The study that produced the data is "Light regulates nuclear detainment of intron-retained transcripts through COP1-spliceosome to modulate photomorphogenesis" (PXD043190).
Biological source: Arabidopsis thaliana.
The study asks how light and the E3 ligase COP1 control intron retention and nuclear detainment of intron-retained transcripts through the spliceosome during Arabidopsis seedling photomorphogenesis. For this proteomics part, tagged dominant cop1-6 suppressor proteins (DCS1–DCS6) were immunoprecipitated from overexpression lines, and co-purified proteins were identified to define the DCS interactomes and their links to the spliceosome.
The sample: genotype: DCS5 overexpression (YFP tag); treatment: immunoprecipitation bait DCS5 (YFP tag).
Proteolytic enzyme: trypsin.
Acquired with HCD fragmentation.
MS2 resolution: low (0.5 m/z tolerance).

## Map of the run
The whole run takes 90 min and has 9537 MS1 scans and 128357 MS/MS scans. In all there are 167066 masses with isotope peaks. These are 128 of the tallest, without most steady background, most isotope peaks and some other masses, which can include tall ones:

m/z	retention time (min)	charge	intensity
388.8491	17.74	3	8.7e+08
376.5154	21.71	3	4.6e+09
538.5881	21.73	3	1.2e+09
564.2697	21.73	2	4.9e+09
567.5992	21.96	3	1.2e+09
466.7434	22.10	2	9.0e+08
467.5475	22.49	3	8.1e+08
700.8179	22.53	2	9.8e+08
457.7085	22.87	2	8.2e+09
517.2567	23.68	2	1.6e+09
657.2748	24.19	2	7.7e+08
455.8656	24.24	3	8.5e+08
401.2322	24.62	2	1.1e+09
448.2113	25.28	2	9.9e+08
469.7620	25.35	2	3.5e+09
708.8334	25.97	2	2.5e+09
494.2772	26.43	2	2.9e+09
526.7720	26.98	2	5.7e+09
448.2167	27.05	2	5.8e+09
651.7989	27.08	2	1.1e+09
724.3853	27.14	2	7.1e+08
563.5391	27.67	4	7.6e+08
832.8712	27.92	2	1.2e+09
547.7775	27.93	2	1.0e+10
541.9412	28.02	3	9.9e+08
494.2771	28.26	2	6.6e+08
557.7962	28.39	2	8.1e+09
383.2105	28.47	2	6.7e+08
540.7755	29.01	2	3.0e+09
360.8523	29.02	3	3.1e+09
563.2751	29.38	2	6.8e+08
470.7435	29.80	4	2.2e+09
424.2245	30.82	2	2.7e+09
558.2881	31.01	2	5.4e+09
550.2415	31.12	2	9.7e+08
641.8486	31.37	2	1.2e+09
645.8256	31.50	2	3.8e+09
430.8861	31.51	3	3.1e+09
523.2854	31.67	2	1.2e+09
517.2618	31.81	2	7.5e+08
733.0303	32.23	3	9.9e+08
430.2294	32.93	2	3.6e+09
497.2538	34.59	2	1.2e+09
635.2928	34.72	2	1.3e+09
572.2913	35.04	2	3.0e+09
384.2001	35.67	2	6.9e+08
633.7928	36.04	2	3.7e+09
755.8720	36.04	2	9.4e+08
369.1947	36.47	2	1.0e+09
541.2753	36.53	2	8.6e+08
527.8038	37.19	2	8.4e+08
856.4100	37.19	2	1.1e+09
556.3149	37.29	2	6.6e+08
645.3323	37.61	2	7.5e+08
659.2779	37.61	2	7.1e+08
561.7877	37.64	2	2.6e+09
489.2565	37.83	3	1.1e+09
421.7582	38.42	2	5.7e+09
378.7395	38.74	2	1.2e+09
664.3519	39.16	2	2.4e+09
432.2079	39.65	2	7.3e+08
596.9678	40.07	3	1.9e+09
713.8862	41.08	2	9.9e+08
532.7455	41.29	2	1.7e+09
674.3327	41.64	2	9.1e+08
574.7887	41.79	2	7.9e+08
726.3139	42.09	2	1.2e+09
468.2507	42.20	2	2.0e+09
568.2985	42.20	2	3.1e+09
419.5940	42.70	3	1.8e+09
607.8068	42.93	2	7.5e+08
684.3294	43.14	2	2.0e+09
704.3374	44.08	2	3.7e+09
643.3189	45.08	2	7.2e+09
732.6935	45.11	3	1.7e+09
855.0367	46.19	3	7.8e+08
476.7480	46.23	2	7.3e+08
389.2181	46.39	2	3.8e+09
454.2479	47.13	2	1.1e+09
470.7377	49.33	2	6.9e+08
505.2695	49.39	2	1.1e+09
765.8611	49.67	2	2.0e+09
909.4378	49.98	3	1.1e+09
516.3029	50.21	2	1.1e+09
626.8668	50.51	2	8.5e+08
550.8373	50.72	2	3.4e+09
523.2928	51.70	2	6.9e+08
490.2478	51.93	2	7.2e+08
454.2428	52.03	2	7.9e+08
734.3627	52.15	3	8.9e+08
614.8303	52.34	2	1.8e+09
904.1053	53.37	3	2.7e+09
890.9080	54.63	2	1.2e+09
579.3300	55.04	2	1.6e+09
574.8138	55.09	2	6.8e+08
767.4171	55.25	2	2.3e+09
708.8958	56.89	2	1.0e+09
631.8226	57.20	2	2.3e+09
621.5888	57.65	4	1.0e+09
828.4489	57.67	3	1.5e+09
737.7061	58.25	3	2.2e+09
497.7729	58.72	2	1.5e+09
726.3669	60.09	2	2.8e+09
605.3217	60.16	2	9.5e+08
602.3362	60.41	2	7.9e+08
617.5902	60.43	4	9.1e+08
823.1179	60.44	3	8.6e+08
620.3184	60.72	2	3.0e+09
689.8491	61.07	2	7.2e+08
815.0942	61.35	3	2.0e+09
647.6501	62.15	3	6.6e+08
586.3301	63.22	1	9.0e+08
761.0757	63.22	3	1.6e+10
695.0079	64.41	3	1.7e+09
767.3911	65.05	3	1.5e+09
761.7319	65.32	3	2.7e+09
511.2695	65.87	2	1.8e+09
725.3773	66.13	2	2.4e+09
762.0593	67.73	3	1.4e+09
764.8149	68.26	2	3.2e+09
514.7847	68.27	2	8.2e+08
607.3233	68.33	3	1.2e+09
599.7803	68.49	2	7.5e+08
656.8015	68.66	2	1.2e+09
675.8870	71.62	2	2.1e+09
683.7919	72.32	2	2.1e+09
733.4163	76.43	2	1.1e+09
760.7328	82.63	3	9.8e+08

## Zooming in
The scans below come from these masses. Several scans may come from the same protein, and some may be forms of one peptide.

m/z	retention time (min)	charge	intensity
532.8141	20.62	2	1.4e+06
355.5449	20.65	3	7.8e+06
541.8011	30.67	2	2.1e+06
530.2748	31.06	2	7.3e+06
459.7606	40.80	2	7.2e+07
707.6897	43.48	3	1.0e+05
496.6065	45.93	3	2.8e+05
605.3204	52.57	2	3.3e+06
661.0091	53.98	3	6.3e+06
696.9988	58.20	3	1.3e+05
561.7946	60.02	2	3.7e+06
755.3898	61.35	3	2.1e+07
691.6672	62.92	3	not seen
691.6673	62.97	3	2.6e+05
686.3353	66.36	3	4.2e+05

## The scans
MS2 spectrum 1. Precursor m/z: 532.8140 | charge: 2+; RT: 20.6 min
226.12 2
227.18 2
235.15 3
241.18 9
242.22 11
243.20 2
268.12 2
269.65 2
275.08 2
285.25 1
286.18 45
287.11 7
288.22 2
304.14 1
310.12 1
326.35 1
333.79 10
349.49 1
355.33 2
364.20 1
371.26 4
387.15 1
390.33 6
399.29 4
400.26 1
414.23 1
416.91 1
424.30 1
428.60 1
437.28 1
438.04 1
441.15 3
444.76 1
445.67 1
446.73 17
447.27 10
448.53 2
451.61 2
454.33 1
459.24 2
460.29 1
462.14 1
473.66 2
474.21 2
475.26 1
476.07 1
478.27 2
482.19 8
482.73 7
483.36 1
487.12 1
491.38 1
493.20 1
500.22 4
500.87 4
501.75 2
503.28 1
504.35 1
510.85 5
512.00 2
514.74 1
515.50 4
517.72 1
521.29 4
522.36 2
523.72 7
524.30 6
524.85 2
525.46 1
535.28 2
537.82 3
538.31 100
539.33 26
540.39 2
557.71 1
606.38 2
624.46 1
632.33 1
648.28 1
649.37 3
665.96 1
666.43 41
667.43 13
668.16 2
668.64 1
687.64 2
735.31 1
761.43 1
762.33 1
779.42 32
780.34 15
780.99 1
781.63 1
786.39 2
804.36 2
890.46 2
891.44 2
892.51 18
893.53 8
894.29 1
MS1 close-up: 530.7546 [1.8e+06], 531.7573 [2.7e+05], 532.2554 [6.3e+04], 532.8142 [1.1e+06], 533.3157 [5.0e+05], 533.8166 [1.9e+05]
Best candidate: NGIIHIEIR
Match confidence: good, 90%
Runners-up: IIGDQIHLR, speculative, 10%
More than one peptide fits the precursor and some of the fragments.
Peak assignments for the leading candidate:
b3-17	268.12
y3-18	399.29
y3-18 13C	400.26
y7^2	447.27
y5-18	649.37

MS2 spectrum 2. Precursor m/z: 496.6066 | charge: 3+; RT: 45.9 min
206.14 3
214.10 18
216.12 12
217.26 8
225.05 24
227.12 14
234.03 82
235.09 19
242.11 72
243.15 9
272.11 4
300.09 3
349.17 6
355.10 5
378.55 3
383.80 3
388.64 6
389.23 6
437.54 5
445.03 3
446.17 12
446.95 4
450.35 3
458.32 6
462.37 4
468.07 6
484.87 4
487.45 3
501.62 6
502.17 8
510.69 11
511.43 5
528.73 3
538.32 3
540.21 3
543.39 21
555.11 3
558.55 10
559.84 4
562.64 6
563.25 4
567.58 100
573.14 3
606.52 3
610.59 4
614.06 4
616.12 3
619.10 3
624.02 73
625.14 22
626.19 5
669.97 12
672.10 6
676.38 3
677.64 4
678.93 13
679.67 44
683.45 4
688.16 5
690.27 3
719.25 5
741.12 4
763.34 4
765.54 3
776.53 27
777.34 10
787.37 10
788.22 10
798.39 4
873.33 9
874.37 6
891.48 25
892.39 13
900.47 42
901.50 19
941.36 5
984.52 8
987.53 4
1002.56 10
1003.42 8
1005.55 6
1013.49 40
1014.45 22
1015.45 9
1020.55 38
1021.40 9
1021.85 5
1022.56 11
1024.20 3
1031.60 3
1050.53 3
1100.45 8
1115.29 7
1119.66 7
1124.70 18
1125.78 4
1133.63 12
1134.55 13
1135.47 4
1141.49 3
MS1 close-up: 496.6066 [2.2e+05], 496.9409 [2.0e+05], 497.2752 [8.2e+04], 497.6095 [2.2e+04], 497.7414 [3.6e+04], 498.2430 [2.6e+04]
Best candidate: LQILEDGRLTDSK
Match confidence: firm, 99%
From: Chaperone protein ClpC1, chloroplastic (CLPC1, Q9FI56) (or a close relative)
Peak assignments:
a2	214.10
y2-18	216.12
y2	234.03
b2	242.11
y3	349.17
y8^2	446.17
y9^2 or b9-18^2	510.69
y10-18^2	558.55
y5	563.25
y10^2	567.58
y11^2	624.02
y12-18^2	678.93
y7	776.53
y7 13C	777.34
y8	891.48
y8 13C	892.39
y9-18	1002.56
y9-18 13C	1003.42
y9	1020.55
y9 13C	1021.40
y10	1133.63

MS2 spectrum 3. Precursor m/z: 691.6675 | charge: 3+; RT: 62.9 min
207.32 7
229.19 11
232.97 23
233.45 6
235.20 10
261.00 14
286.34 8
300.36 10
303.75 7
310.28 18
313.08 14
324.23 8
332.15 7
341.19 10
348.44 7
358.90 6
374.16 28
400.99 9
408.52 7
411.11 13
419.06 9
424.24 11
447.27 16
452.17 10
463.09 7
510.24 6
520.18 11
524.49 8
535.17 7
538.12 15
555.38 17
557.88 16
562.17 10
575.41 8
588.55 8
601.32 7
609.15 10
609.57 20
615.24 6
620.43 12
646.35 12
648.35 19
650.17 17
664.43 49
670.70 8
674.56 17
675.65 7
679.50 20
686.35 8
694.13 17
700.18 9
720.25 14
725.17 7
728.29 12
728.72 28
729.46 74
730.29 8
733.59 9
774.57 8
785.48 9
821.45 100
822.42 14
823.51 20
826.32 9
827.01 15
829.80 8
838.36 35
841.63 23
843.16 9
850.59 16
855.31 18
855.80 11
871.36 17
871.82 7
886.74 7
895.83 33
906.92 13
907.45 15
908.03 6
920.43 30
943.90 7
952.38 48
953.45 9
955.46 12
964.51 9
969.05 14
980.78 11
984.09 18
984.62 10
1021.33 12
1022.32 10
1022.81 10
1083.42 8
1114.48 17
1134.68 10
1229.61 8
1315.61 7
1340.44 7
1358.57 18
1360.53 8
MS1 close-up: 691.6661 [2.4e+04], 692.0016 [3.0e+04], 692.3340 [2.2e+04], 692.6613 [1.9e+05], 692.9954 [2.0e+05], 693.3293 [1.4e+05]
Best candidate: M(+15.99)LLEDPSHIGMISLEEDK
Match confidence: good, 95%
From: Alkaline/neutral invertase CINV1 (CINV1, Q9LQF2) (or a close relative)
Peak assignments:
b3 or y3-17	374.16
y4	520.18
y14^3	524.49
b10^2	555.38
y5-18	615.24
y6	720.25
y13^2	728.72
y15^2	850.59
y16^2 or b16^2	906.92
y8	964.51
y9	1021.33
y9 13C	1022.32
y10	1134.68
y12	1358.57

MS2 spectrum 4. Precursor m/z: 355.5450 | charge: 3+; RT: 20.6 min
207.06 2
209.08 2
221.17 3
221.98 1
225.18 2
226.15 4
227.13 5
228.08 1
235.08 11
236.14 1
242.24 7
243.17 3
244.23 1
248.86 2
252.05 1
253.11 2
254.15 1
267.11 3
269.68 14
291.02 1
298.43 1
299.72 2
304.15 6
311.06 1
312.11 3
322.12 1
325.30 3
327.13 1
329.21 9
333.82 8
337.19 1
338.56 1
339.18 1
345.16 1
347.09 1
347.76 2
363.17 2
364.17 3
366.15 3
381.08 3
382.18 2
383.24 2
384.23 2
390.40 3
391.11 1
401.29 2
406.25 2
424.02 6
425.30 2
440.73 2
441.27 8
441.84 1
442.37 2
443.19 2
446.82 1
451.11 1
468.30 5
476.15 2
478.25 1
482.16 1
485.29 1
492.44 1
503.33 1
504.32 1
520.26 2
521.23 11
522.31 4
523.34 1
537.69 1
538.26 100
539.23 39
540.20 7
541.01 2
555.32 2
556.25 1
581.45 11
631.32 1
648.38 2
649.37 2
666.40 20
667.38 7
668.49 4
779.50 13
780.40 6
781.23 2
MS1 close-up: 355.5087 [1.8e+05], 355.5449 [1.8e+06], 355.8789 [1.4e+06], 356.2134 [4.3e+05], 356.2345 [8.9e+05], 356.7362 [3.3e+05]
Best candidate: IIGDQIHLR
Match confidence: firm, 99%
From: a variant or close relative of Disease resistance protein RPP13 (RPP13, Q9M667)
Peak assignments:
b2	227.13
y4^2	269.68
y5^2	333.82
y4-17	521.23
y4-17 13C	522.31
y4	538.26
y4 13C	539.23
y5	666.40
y5 13C	667.38

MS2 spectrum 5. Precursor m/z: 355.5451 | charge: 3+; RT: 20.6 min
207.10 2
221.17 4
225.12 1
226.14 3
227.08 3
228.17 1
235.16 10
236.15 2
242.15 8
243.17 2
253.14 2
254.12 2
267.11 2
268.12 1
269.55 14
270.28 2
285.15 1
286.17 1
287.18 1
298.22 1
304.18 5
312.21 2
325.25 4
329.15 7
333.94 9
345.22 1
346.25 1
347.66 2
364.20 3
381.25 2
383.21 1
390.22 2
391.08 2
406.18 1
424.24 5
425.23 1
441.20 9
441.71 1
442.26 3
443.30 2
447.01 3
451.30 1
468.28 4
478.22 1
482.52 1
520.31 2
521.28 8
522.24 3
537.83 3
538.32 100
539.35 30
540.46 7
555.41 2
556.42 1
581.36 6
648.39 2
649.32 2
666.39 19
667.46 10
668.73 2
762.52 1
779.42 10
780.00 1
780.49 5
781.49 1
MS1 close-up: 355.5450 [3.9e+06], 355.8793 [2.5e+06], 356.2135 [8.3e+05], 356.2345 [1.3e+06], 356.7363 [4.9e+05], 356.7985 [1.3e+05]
The same precursor as scan 4 and at about the same time. Shared peaks include scan 4's b2, y4, y4^2, y5 and y5^2.
Best candidate: IIGDQIHLR
Match confidence: good, 90%
From: a variant or close relative of Disease resistance protein RPP13 (RPP13, Q9M667)
Peak assignments:
b2	227.08
y4^2	269.55
y5^2	333.94
y4-17	521.28
y4-17 13C	522.24
y4	538.32
y4 13C	539.35
y5	666.39
y5 13C	667.46

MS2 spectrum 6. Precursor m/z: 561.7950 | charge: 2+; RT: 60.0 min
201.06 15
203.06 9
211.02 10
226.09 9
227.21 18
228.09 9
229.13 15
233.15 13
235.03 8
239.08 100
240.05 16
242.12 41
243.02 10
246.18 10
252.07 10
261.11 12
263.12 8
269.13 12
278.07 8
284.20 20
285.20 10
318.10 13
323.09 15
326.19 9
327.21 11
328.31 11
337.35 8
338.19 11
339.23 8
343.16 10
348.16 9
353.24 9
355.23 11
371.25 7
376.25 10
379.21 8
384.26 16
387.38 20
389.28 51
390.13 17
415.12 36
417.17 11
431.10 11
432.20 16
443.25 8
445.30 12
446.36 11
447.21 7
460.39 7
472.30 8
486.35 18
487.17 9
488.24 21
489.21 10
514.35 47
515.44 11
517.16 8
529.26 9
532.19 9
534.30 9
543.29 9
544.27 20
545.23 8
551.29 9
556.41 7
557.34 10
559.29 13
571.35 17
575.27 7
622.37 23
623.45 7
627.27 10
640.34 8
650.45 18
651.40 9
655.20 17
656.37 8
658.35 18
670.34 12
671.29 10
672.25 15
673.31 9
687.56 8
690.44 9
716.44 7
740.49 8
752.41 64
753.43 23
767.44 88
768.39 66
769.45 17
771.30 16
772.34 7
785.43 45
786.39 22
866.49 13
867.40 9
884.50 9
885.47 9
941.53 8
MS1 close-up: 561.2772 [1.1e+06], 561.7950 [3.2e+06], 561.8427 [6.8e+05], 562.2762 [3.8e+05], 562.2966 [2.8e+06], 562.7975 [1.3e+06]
Best candidate: LIGSPPGYVGY
Match confidence: firm, 99%
From: Chaperone protein ClpC1, chloroplastic (CLPC1, Q9FI56) (or a close relative)
Peak assignments:
b2	227.21
y2	239.08
b3	284.20
y3	338.19
b4-18	353.24
b4	371.25
b7	622.37
b7 13C	623.45
y7	752.41
y7 13C	753.43
b8-18	767.44
b8	785.43
b8 13C	786.39
b9-18	866.49
b9-18 13C	867.40
b9	884.50
b10	941.53

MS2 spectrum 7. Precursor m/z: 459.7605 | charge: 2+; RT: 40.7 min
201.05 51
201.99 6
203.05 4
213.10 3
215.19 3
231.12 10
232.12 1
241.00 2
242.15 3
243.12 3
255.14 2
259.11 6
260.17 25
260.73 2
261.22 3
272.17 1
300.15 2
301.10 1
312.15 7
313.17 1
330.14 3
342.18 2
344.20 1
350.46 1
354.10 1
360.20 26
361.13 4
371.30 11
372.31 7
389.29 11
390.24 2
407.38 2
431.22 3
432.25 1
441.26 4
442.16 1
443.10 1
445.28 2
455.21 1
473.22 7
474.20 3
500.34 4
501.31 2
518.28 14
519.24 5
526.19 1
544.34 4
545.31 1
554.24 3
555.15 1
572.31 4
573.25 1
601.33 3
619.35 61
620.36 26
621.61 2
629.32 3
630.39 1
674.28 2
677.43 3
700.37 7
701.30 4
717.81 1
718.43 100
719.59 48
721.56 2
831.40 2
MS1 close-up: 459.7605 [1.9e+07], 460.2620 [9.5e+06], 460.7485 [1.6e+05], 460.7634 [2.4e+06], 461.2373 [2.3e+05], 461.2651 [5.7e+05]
Best candidate: SLVTEELK
Match confidence: firm, 99%
From: Chaperone protein ClpC1, chloroplastic (CLPC1, Q9FI56) (or a close relative)
Peak assignments:
b2	201.05
y2-18	242.15
y2	260.17
b3	300.15
y6^2	360.20
y3-18	371.30
y3	389.29
y3 13C	390.24
y4-18	500.34
y4	518.28
y4 13C	519.24
y5-18	601.33
y5	619.35
y5 13C	620.36
y6-18	700.37
y6	718.43
y6 13C	719.59

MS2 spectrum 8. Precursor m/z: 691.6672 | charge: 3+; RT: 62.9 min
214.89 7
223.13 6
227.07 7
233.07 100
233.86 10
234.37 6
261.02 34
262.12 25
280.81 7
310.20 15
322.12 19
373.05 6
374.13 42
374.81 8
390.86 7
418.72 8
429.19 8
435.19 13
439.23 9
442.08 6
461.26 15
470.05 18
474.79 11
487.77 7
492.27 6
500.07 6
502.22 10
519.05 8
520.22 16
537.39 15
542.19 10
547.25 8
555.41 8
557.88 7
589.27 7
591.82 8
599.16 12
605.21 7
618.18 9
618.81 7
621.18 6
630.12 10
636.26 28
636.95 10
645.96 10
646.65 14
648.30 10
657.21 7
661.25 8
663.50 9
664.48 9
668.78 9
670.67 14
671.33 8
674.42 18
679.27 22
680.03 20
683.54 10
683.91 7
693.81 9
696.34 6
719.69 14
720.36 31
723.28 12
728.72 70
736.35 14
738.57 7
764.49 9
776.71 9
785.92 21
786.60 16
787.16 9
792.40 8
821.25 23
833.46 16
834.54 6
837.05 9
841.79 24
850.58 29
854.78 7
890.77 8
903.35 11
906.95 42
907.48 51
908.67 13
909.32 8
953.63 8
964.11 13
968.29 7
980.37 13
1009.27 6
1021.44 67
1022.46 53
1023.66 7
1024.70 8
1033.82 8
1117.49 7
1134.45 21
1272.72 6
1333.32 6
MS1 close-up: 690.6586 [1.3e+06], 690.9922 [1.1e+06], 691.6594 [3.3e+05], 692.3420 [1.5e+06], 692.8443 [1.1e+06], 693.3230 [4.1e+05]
Same precursor as scan 3 and at about the same time. Recurring here: scan 3's b10^2, y4, y6, y9, y10, y13^2 and y15^2.
Best candidate: M(+15.99)LLEDPSHIGMISLEEDK
Match confidence: good, 95%
From: Alkaline/neutral invertase CINV1 (CINV1, Q9LQF2) (or a close relative)
Peak assignments:
a2	233.07
b2	261.02
y2	262.12
y3-18	373.05
b3	374.13
y4-18 or y9-18^2	502.22
y4	520.22
b10^2	555.41
b5	618.18
y11^2	636.26
y6	720.36
y13^2	728.72
y14^2	785.92
y7	833.46
y7 13C	834.54
y15^2	850.58
b17^2	964.11
y9	1021.44
y9 13C	1022.46
y10-17	1117.49
y10	1134.45

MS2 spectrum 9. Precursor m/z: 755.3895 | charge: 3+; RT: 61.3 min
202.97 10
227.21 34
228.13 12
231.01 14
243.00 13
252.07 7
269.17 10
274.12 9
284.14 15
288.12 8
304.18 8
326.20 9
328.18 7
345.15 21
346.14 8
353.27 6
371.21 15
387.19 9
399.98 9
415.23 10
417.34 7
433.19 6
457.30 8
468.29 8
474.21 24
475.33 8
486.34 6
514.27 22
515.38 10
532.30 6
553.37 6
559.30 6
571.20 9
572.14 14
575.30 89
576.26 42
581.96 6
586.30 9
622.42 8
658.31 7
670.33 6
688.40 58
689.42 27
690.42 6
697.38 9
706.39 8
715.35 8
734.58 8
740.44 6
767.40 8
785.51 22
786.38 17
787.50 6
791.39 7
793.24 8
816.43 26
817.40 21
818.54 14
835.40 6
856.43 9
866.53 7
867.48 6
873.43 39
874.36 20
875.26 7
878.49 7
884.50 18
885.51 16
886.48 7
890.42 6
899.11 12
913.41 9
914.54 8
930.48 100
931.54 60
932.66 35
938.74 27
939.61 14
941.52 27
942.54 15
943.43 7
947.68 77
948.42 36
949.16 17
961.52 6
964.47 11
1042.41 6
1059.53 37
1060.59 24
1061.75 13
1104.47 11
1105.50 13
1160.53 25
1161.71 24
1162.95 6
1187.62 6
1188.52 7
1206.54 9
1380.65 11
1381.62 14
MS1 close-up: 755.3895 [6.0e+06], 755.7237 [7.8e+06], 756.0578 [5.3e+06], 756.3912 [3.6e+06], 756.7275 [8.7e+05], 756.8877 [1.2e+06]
Compared with scan 6, the neutral mass is about 1141.57 Da heavier. Shared peaks include that scan's b2, b3, b4, b7, b8, b9 and b10. Shifted by that mass: scan 6's y2 to 1380.65 (y13 here).
Best candidate: LIGSPPGYVGYTEGGQLTEAVR
Match confidence: firm, 99%
From: Chaperone protein ClpC1, chloroplastic (CLPC1, Q9FI56) (or a close relative)
Peak assignments:
b2	227.21
y2	274.12
b3	284.14
y5^2	288.12
y3-17	328.18
y3	345.15
b4-18	353.27
b4	371.21
b5	468.29
y4	474.21
y4 13C	475.33
y5	575.30
y5 13C	576.26
b7	622.42
y6-18	670.33
y6	688.40
y6 13C	689.42
y14^2	740.44
b8-18	767.40
b8	785.51
y7	816.43
y8-17 or a9	856.43
b9-18	866.53
y8	873.43
y8 13C	874.36
b9	884.50
y17^2	899.11
y9-17 or a10	913.41
y9	930.48
y9 13C	931.54
b10	941.52
b10 13C	942.54
y18^2	947.68
y10-17	1042.41
y10	1059.53
y10 13C	1060.59
b11	1104.47
y11	1160.53
b12-18	1187.62
y13	1380.65

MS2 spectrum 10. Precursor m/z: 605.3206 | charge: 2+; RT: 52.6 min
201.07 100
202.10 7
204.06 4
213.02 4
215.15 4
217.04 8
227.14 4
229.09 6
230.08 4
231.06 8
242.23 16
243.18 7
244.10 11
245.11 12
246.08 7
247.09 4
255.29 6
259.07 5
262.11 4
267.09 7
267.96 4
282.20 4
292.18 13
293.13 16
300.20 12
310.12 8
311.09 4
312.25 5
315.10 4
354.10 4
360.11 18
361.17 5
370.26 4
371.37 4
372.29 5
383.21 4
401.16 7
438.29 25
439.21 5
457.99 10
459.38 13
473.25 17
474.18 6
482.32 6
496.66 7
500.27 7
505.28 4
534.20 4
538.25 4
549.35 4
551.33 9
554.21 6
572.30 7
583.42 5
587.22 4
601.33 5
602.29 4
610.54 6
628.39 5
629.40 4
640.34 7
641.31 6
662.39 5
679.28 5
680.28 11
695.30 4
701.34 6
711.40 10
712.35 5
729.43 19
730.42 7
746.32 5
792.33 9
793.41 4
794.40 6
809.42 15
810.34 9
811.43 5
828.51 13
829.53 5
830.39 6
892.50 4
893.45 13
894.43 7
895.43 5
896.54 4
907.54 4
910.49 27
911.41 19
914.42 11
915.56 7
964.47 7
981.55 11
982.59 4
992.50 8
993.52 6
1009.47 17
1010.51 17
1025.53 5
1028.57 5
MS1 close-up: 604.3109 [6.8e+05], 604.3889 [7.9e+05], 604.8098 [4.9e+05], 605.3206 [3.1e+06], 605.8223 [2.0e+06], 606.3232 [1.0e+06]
Relative to scan 7, the neutral mass is about 291.12 Da heavier. Shared peaks include scan 7's b2 and b3. Moved by the same mass: scan 7's y2 to 551.33 (y4 here), y3 to 680.28 (y5 here), y4 to 809.42 (y6 here), y5 to 910.49 (y7 here), y6 to 1009.47 (y8 here).
Best candidate: SLVTEELKQY
Match confidence: firm, 99%
From: Chaperone protein ClpC1, chloroplastic (CLPC1, Q9FI56) (or a close relative)
Peak assignments:
b2	201.07
b3-18	282.20
y2-18	292.18
y2-17	293.13
b3	300.20
y2	310.12
b4-18	383.21
b4	401.16
y3	438.29
y3 13C	439.21
y4	551.33
y5-18	662.39
y5	680.28
y6-17	792.33
y6-17 13C	793.41
y6	809.42
y6 13C	810.34
y7-18	892.50
y7-17	893.45
y7-17 13C	894.43
y7	910.49
y7 13C	911.41
y8	1009.47
b9-18	1010.51
b9	1028.57

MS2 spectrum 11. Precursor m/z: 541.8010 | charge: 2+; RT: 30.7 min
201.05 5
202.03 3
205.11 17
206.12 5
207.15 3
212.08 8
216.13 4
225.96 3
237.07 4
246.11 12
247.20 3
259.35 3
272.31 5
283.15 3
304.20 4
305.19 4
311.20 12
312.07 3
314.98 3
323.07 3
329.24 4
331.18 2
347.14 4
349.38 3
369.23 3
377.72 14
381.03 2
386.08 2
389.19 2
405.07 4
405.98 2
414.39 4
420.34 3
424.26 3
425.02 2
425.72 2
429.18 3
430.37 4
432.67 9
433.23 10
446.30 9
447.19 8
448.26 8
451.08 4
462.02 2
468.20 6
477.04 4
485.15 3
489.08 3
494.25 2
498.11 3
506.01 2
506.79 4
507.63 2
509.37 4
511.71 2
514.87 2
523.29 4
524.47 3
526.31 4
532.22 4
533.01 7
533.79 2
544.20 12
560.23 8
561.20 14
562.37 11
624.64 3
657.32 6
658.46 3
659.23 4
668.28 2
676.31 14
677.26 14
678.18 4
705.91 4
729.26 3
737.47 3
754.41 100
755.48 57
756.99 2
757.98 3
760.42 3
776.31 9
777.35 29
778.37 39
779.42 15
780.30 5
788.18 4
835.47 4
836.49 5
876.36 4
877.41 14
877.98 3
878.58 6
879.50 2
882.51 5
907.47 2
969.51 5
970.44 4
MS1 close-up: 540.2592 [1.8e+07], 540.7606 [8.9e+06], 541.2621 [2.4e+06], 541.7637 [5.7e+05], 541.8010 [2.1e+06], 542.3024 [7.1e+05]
Best candidate: LSQPNPVTAR
Match confidence: firm, 99%
From: Acyl-coenzyme A oxidase 2, peroxisomal (ACX2, O65201)
Peak assignments:
b2	201.05
y2	246.11
b3-18	311.20
y3	347.14
y7^2	377.72
y4	446.30
b5-17	523.29
y6	657.32
y6 13C	658.46
y7	754.41
y7 13C	755.48
y8	882.51
y9	969.51

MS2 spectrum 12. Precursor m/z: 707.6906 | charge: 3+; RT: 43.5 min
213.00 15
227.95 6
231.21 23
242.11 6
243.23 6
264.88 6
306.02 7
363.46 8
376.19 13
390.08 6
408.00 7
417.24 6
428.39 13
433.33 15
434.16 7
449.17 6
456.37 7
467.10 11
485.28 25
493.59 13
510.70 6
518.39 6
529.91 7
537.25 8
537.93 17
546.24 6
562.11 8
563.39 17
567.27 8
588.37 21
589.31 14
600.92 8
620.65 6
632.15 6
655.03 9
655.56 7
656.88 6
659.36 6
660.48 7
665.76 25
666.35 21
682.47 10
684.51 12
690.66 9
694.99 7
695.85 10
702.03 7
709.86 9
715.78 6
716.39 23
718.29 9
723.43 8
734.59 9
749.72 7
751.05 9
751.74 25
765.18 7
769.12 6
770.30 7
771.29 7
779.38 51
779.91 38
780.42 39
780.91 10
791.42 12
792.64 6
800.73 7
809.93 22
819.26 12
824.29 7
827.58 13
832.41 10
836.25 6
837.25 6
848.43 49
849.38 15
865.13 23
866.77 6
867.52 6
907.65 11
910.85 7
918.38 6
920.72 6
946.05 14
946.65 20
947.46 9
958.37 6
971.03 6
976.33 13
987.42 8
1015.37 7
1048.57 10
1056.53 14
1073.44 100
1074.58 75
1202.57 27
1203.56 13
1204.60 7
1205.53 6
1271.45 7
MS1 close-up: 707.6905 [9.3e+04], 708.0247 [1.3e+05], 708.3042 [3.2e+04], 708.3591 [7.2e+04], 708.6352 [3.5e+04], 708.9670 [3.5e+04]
Best candidate: ETYGIGGLKEPQGGGNTSSLR
Match confidence: firm, 99%
From: Disease resistance protein RPP13 (RPP13, Q9M667)
Peak assignments:
b2-18	213.00
b2	231.21
b3-18	376.19
y11^2	537.25
y5	563.39
y6-18	659.36
y13^2 or b13^2	665.76
y7-18	716.39
y7	734.59
y15^2	751.05
y16^2	779.38
y8 or b8	791.42
y17^2	836.25
y9	848.43
y9 13C	849.38
y19^2	946.05
y10	976.33
b10	1048.57
y11	1073.44
y11 13C	1074.58
y12	1202.57
y12 13C	1203.56

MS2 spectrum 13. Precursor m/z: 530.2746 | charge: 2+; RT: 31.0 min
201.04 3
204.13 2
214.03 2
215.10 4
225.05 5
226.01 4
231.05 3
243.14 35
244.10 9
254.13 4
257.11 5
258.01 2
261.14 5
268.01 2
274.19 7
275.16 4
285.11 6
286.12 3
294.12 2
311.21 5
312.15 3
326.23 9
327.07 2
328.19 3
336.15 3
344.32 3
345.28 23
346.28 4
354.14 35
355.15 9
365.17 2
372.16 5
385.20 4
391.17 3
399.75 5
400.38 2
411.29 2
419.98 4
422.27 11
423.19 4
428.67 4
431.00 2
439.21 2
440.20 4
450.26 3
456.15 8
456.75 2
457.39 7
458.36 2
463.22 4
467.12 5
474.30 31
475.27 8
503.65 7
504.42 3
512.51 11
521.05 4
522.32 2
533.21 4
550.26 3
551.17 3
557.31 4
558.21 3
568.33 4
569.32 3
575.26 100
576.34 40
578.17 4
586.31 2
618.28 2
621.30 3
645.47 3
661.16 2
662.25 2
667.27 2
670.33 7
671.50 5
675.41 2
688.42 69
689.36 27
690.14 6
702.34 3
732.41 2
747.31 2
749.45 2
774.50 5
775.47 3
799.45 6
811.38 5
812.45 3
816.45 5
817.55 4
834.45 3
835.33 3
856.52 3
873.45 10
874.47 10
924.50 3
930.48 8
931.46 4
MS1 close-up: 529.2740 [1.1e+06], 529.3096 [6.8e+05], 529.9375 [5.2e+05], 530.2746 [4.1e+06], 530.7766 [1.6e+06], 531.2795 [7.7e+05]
Against scan 9, this peptide measures about 1204.61 Da lighter. The peaks in common include that scan's y2, y3, y4, y5, y6, y7, y8 and y9.
Best candidate: EGGQLTEAVR
Match confidence: firm, 99%
From: Chaperone protein ClpC1, chloroplastic (CLPC1, Q9FI56) (or a close relative)
Peak assignments:
b3	244.10
y2	274.19
y3-17	328.19
y3	345.28
b4-18	354.14
b4	372.16
y4	474.30
y4 13C	475.27
y5-18	557.31
b6-18	568.33
y5	575.26
y5 13C	576.34
b6	586.31
y6	688.42
y6 13C	689.36
y7-17	799.45
y7	816.45
y8	873.45
y9	930.48
y9 13C	931.46

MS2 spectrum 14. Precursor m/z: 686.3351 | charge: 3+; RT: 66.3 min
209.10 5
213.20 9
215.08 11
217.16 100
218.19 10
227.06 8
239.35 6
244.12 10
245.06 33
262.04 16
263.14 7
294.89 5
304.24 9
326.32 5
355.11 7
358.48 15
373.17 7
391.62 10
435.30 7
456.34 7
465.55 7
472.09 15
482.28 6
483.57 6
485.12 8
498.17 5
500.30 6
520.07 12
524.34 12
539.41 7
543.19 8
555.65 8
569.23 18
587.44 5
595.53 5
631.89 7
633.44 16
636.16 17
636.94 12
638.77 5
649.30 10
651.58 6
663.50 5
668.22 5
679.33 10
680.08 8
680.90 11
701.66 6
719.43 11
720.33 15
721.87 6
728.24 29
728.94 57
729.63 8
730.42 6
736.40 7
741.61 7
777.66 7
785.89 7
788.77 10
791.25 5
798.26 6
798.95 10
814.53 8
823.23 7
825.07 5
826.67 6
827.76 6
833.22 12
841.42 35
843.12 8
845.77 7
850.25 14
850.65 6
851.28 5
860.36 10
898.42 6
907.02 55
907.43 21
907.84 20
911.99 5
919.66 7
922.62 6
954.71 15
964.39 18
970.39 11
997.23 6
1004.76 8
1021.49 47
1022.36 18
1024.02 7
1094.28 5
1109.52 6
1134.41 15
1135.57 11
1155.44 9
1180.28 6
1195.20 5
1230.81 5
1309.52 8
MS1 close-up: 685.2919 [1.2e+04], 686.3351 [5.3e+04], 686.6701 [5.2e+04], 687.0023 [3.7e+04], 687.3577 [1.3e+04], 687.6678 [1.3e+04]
Against scan 8, the neutral mass is about 16.00 Da lighter. The peaks in common include scan 8's y6, y7, y9, y10, y11^2, y13^2, y14^2 and y15^2. Moved by the same mass: that scan's b2 to 245.06.
Best candidate: MLLEDPSHIGMISLEEDK
Match confidence: good, 95%
From: Alkaline/neutral invertase CINV1 (CINV1, Q9LQF2) (or a close relative)
Peak assignments:
a2	217.16
b2-18	227.06
y2-18 or b4^2	244.12
b2	245.06
y2	262.04
y3-18	373.17
y4	520.07
y14^3	524.34
y5	633.44
y11^2	636.16
y12^2	680.08
y13-18^2	719.43
y6	720.33
y13^2	728.24
y14^2	785.89
y7	833.22
y15-18^2	841.42
y15^2	850.25
y16^2	907.02
y8	964.39
y9	1021.49
y9 13C	1022.36
y10	1134.41
y10 13C	1135.57

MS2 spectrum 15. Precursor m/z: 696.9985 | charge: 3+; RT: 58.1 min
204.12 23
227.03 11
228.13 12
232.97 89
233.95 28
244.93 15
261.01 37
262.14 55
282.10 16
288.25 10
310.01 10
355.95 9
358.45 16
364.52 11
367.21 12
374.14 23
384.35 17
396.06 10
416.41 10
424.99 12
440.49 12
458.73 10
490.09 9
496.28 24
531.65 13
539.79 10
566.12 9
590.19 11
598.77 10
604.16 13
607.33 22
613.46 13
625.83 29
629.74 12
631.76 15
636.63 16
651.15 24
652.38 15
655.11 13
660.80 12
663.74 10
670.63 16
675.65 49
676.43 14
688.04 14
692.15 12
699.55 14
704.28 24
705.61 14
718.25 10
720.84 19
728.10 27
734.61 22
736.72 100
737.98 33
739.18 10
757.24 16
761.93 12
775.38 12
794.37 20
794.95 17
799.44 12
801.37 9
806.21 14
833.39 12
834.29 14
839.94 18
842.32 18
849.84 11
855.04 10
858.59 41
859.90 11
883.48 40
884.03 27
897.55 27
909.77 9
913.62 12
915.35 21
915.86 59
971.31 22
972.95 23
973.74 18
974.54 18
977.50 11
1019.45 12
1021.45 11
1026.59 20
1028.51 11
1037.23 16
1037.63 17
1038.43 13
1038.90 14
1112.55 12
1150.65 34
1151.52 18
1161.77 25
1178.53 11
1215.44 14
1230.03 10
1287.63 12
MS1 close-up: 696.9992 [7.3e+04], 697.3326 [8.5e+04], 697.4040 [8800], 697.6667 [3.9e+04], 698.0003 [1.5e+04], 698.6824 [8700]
Relative to scan 3, the neutral mass is about 15.99 Da heavier. Shifted by that mass, divided by the ion's charge: scan 3's y10 to 1150.65, y13^2 to 736.72, y15^2 to 858.59.
Best candidate: M(+15.99)LLEDPSHIGM(+15.99)ISLEEDK
Match confidence: good, 95%
From: Alkaline/neutral invertase CINV1 (CINV1, Q9LQF2) (or a close relative)
Peak assignments:
a2	232.97
b2	261.01
y2	262.14
b3	374.14
y12^2	688.04
y13^2	736.72
y7	833.39
y15^2	858.59
y10	1150.65
y10 13C	1151.52
y11	1287.63

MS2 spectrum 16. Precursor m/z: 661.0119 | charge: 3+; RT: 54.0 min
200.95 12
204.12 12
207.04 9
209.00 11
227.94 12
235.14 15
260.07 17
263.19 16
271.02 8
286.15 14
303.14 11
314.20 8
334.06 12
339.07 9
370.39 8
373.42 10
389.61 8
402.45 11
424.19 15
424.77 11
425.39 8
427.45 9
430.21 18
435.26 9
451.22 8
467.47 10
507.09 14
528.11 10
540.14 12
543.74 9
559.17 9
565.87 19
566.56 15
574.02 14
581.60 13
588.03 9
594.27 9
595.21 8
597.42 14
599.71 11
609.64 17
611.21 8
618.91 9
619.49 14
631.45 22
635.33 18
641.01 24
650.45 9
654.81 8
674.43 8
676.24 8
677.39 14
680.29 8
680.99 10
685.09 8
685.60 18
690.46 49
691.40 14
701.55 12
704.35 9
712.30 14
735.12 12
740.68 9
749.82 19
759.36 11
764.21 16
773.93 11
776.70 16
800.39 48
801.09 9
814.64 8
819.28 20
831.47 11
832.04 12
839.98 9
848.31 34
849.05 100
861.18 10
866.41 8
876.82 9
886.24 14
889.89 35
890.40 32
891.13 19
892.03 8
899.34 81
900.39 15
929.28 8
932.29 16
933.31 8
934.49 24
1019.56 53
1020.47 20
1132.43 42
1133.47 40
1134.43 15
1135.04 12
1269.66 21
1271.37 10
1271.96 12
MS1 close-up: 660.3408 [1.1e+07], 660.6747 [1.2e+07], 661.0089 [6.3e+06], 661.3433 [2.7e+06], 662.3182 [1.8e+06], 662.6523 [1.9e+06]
Best candidate: LATPTEVHLSLESEEAVR
Match confidence: firm, 99%
From: Disease resistance protein RPP13 (RPP13, Q9M667)
Peak assignments:
b3	286.15
y11^2	635.33
y12^2	685.09
b7	712.30
y14^2	800.39
y7	819.28
y15^2	848.31
y16-18^2	889.89
y16^2	899.34
y8	932.29
y8 13C	933.31
y17^2	934.49
y9	1019.56
y9 13C	1020.47
y10	1132.43
y11	1269.66

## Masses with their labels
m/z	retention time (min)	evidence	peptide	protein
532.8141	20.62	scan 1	NGIIHIEIR	-
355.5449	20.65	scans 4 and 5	IIGDQIHLR	a variant or close relative of RPP13
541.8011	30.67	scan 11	LSQPNPVTAR	ACX2
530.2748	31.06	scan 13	EGGQLTEAVR	CLPC1 (or a close relative)
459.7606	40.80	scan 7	SLVTEELK	CLPC1 (or a close relative)
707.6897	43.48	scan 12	ETYGIGGLKEPQGGGNTSSLR	RPP13
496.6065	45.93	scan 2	LQILEDGRLTDSK	CLPC1 (or a close relative)
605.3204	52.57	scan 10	SLVTEELKQY	CLPC1 (or a close relative)
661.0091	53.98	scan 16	LATPTEVHLSLESEEAVR	RPP13
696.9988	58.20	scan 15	M(+15.99)LLEDPSHIGM(+15.99)ISLEEDK	CINV1 (or a close relative)
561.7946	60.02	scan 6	LIGSPPGYVGY	CLPC1 (or a close relative)
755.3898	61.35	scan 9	LIGSPPGYVGYTEGGQLTEAVR	CLPC1 (or a close relative)
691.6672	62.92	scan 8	M(+15.99)LLEDPSHIGMISLEEDK	CINV1 (or a close relative)
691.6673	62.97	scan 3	M(+15.99)LLEDPSHIGMISLEEDK	CINV1 (or a close relative)
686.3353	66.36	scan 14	MLLEDPSHIGMISLEEDK	CINV1 (or a close relative)

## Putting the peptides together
- Scans 2, 6, 7, 9, 10 and 13: 6 peptides of Chaperone protein ClpC1, chloroplastic (CLPC1, Q9FI56). These scans cover residues 686-707, 731-743 and 790-799 of its 929 residues. Each could also come from a close relative.
- Scans 4, 5, 12 and 16: 3 peptides of Disease resistance protein RPP13 (RPP13, Q9M667) or of its close relatives.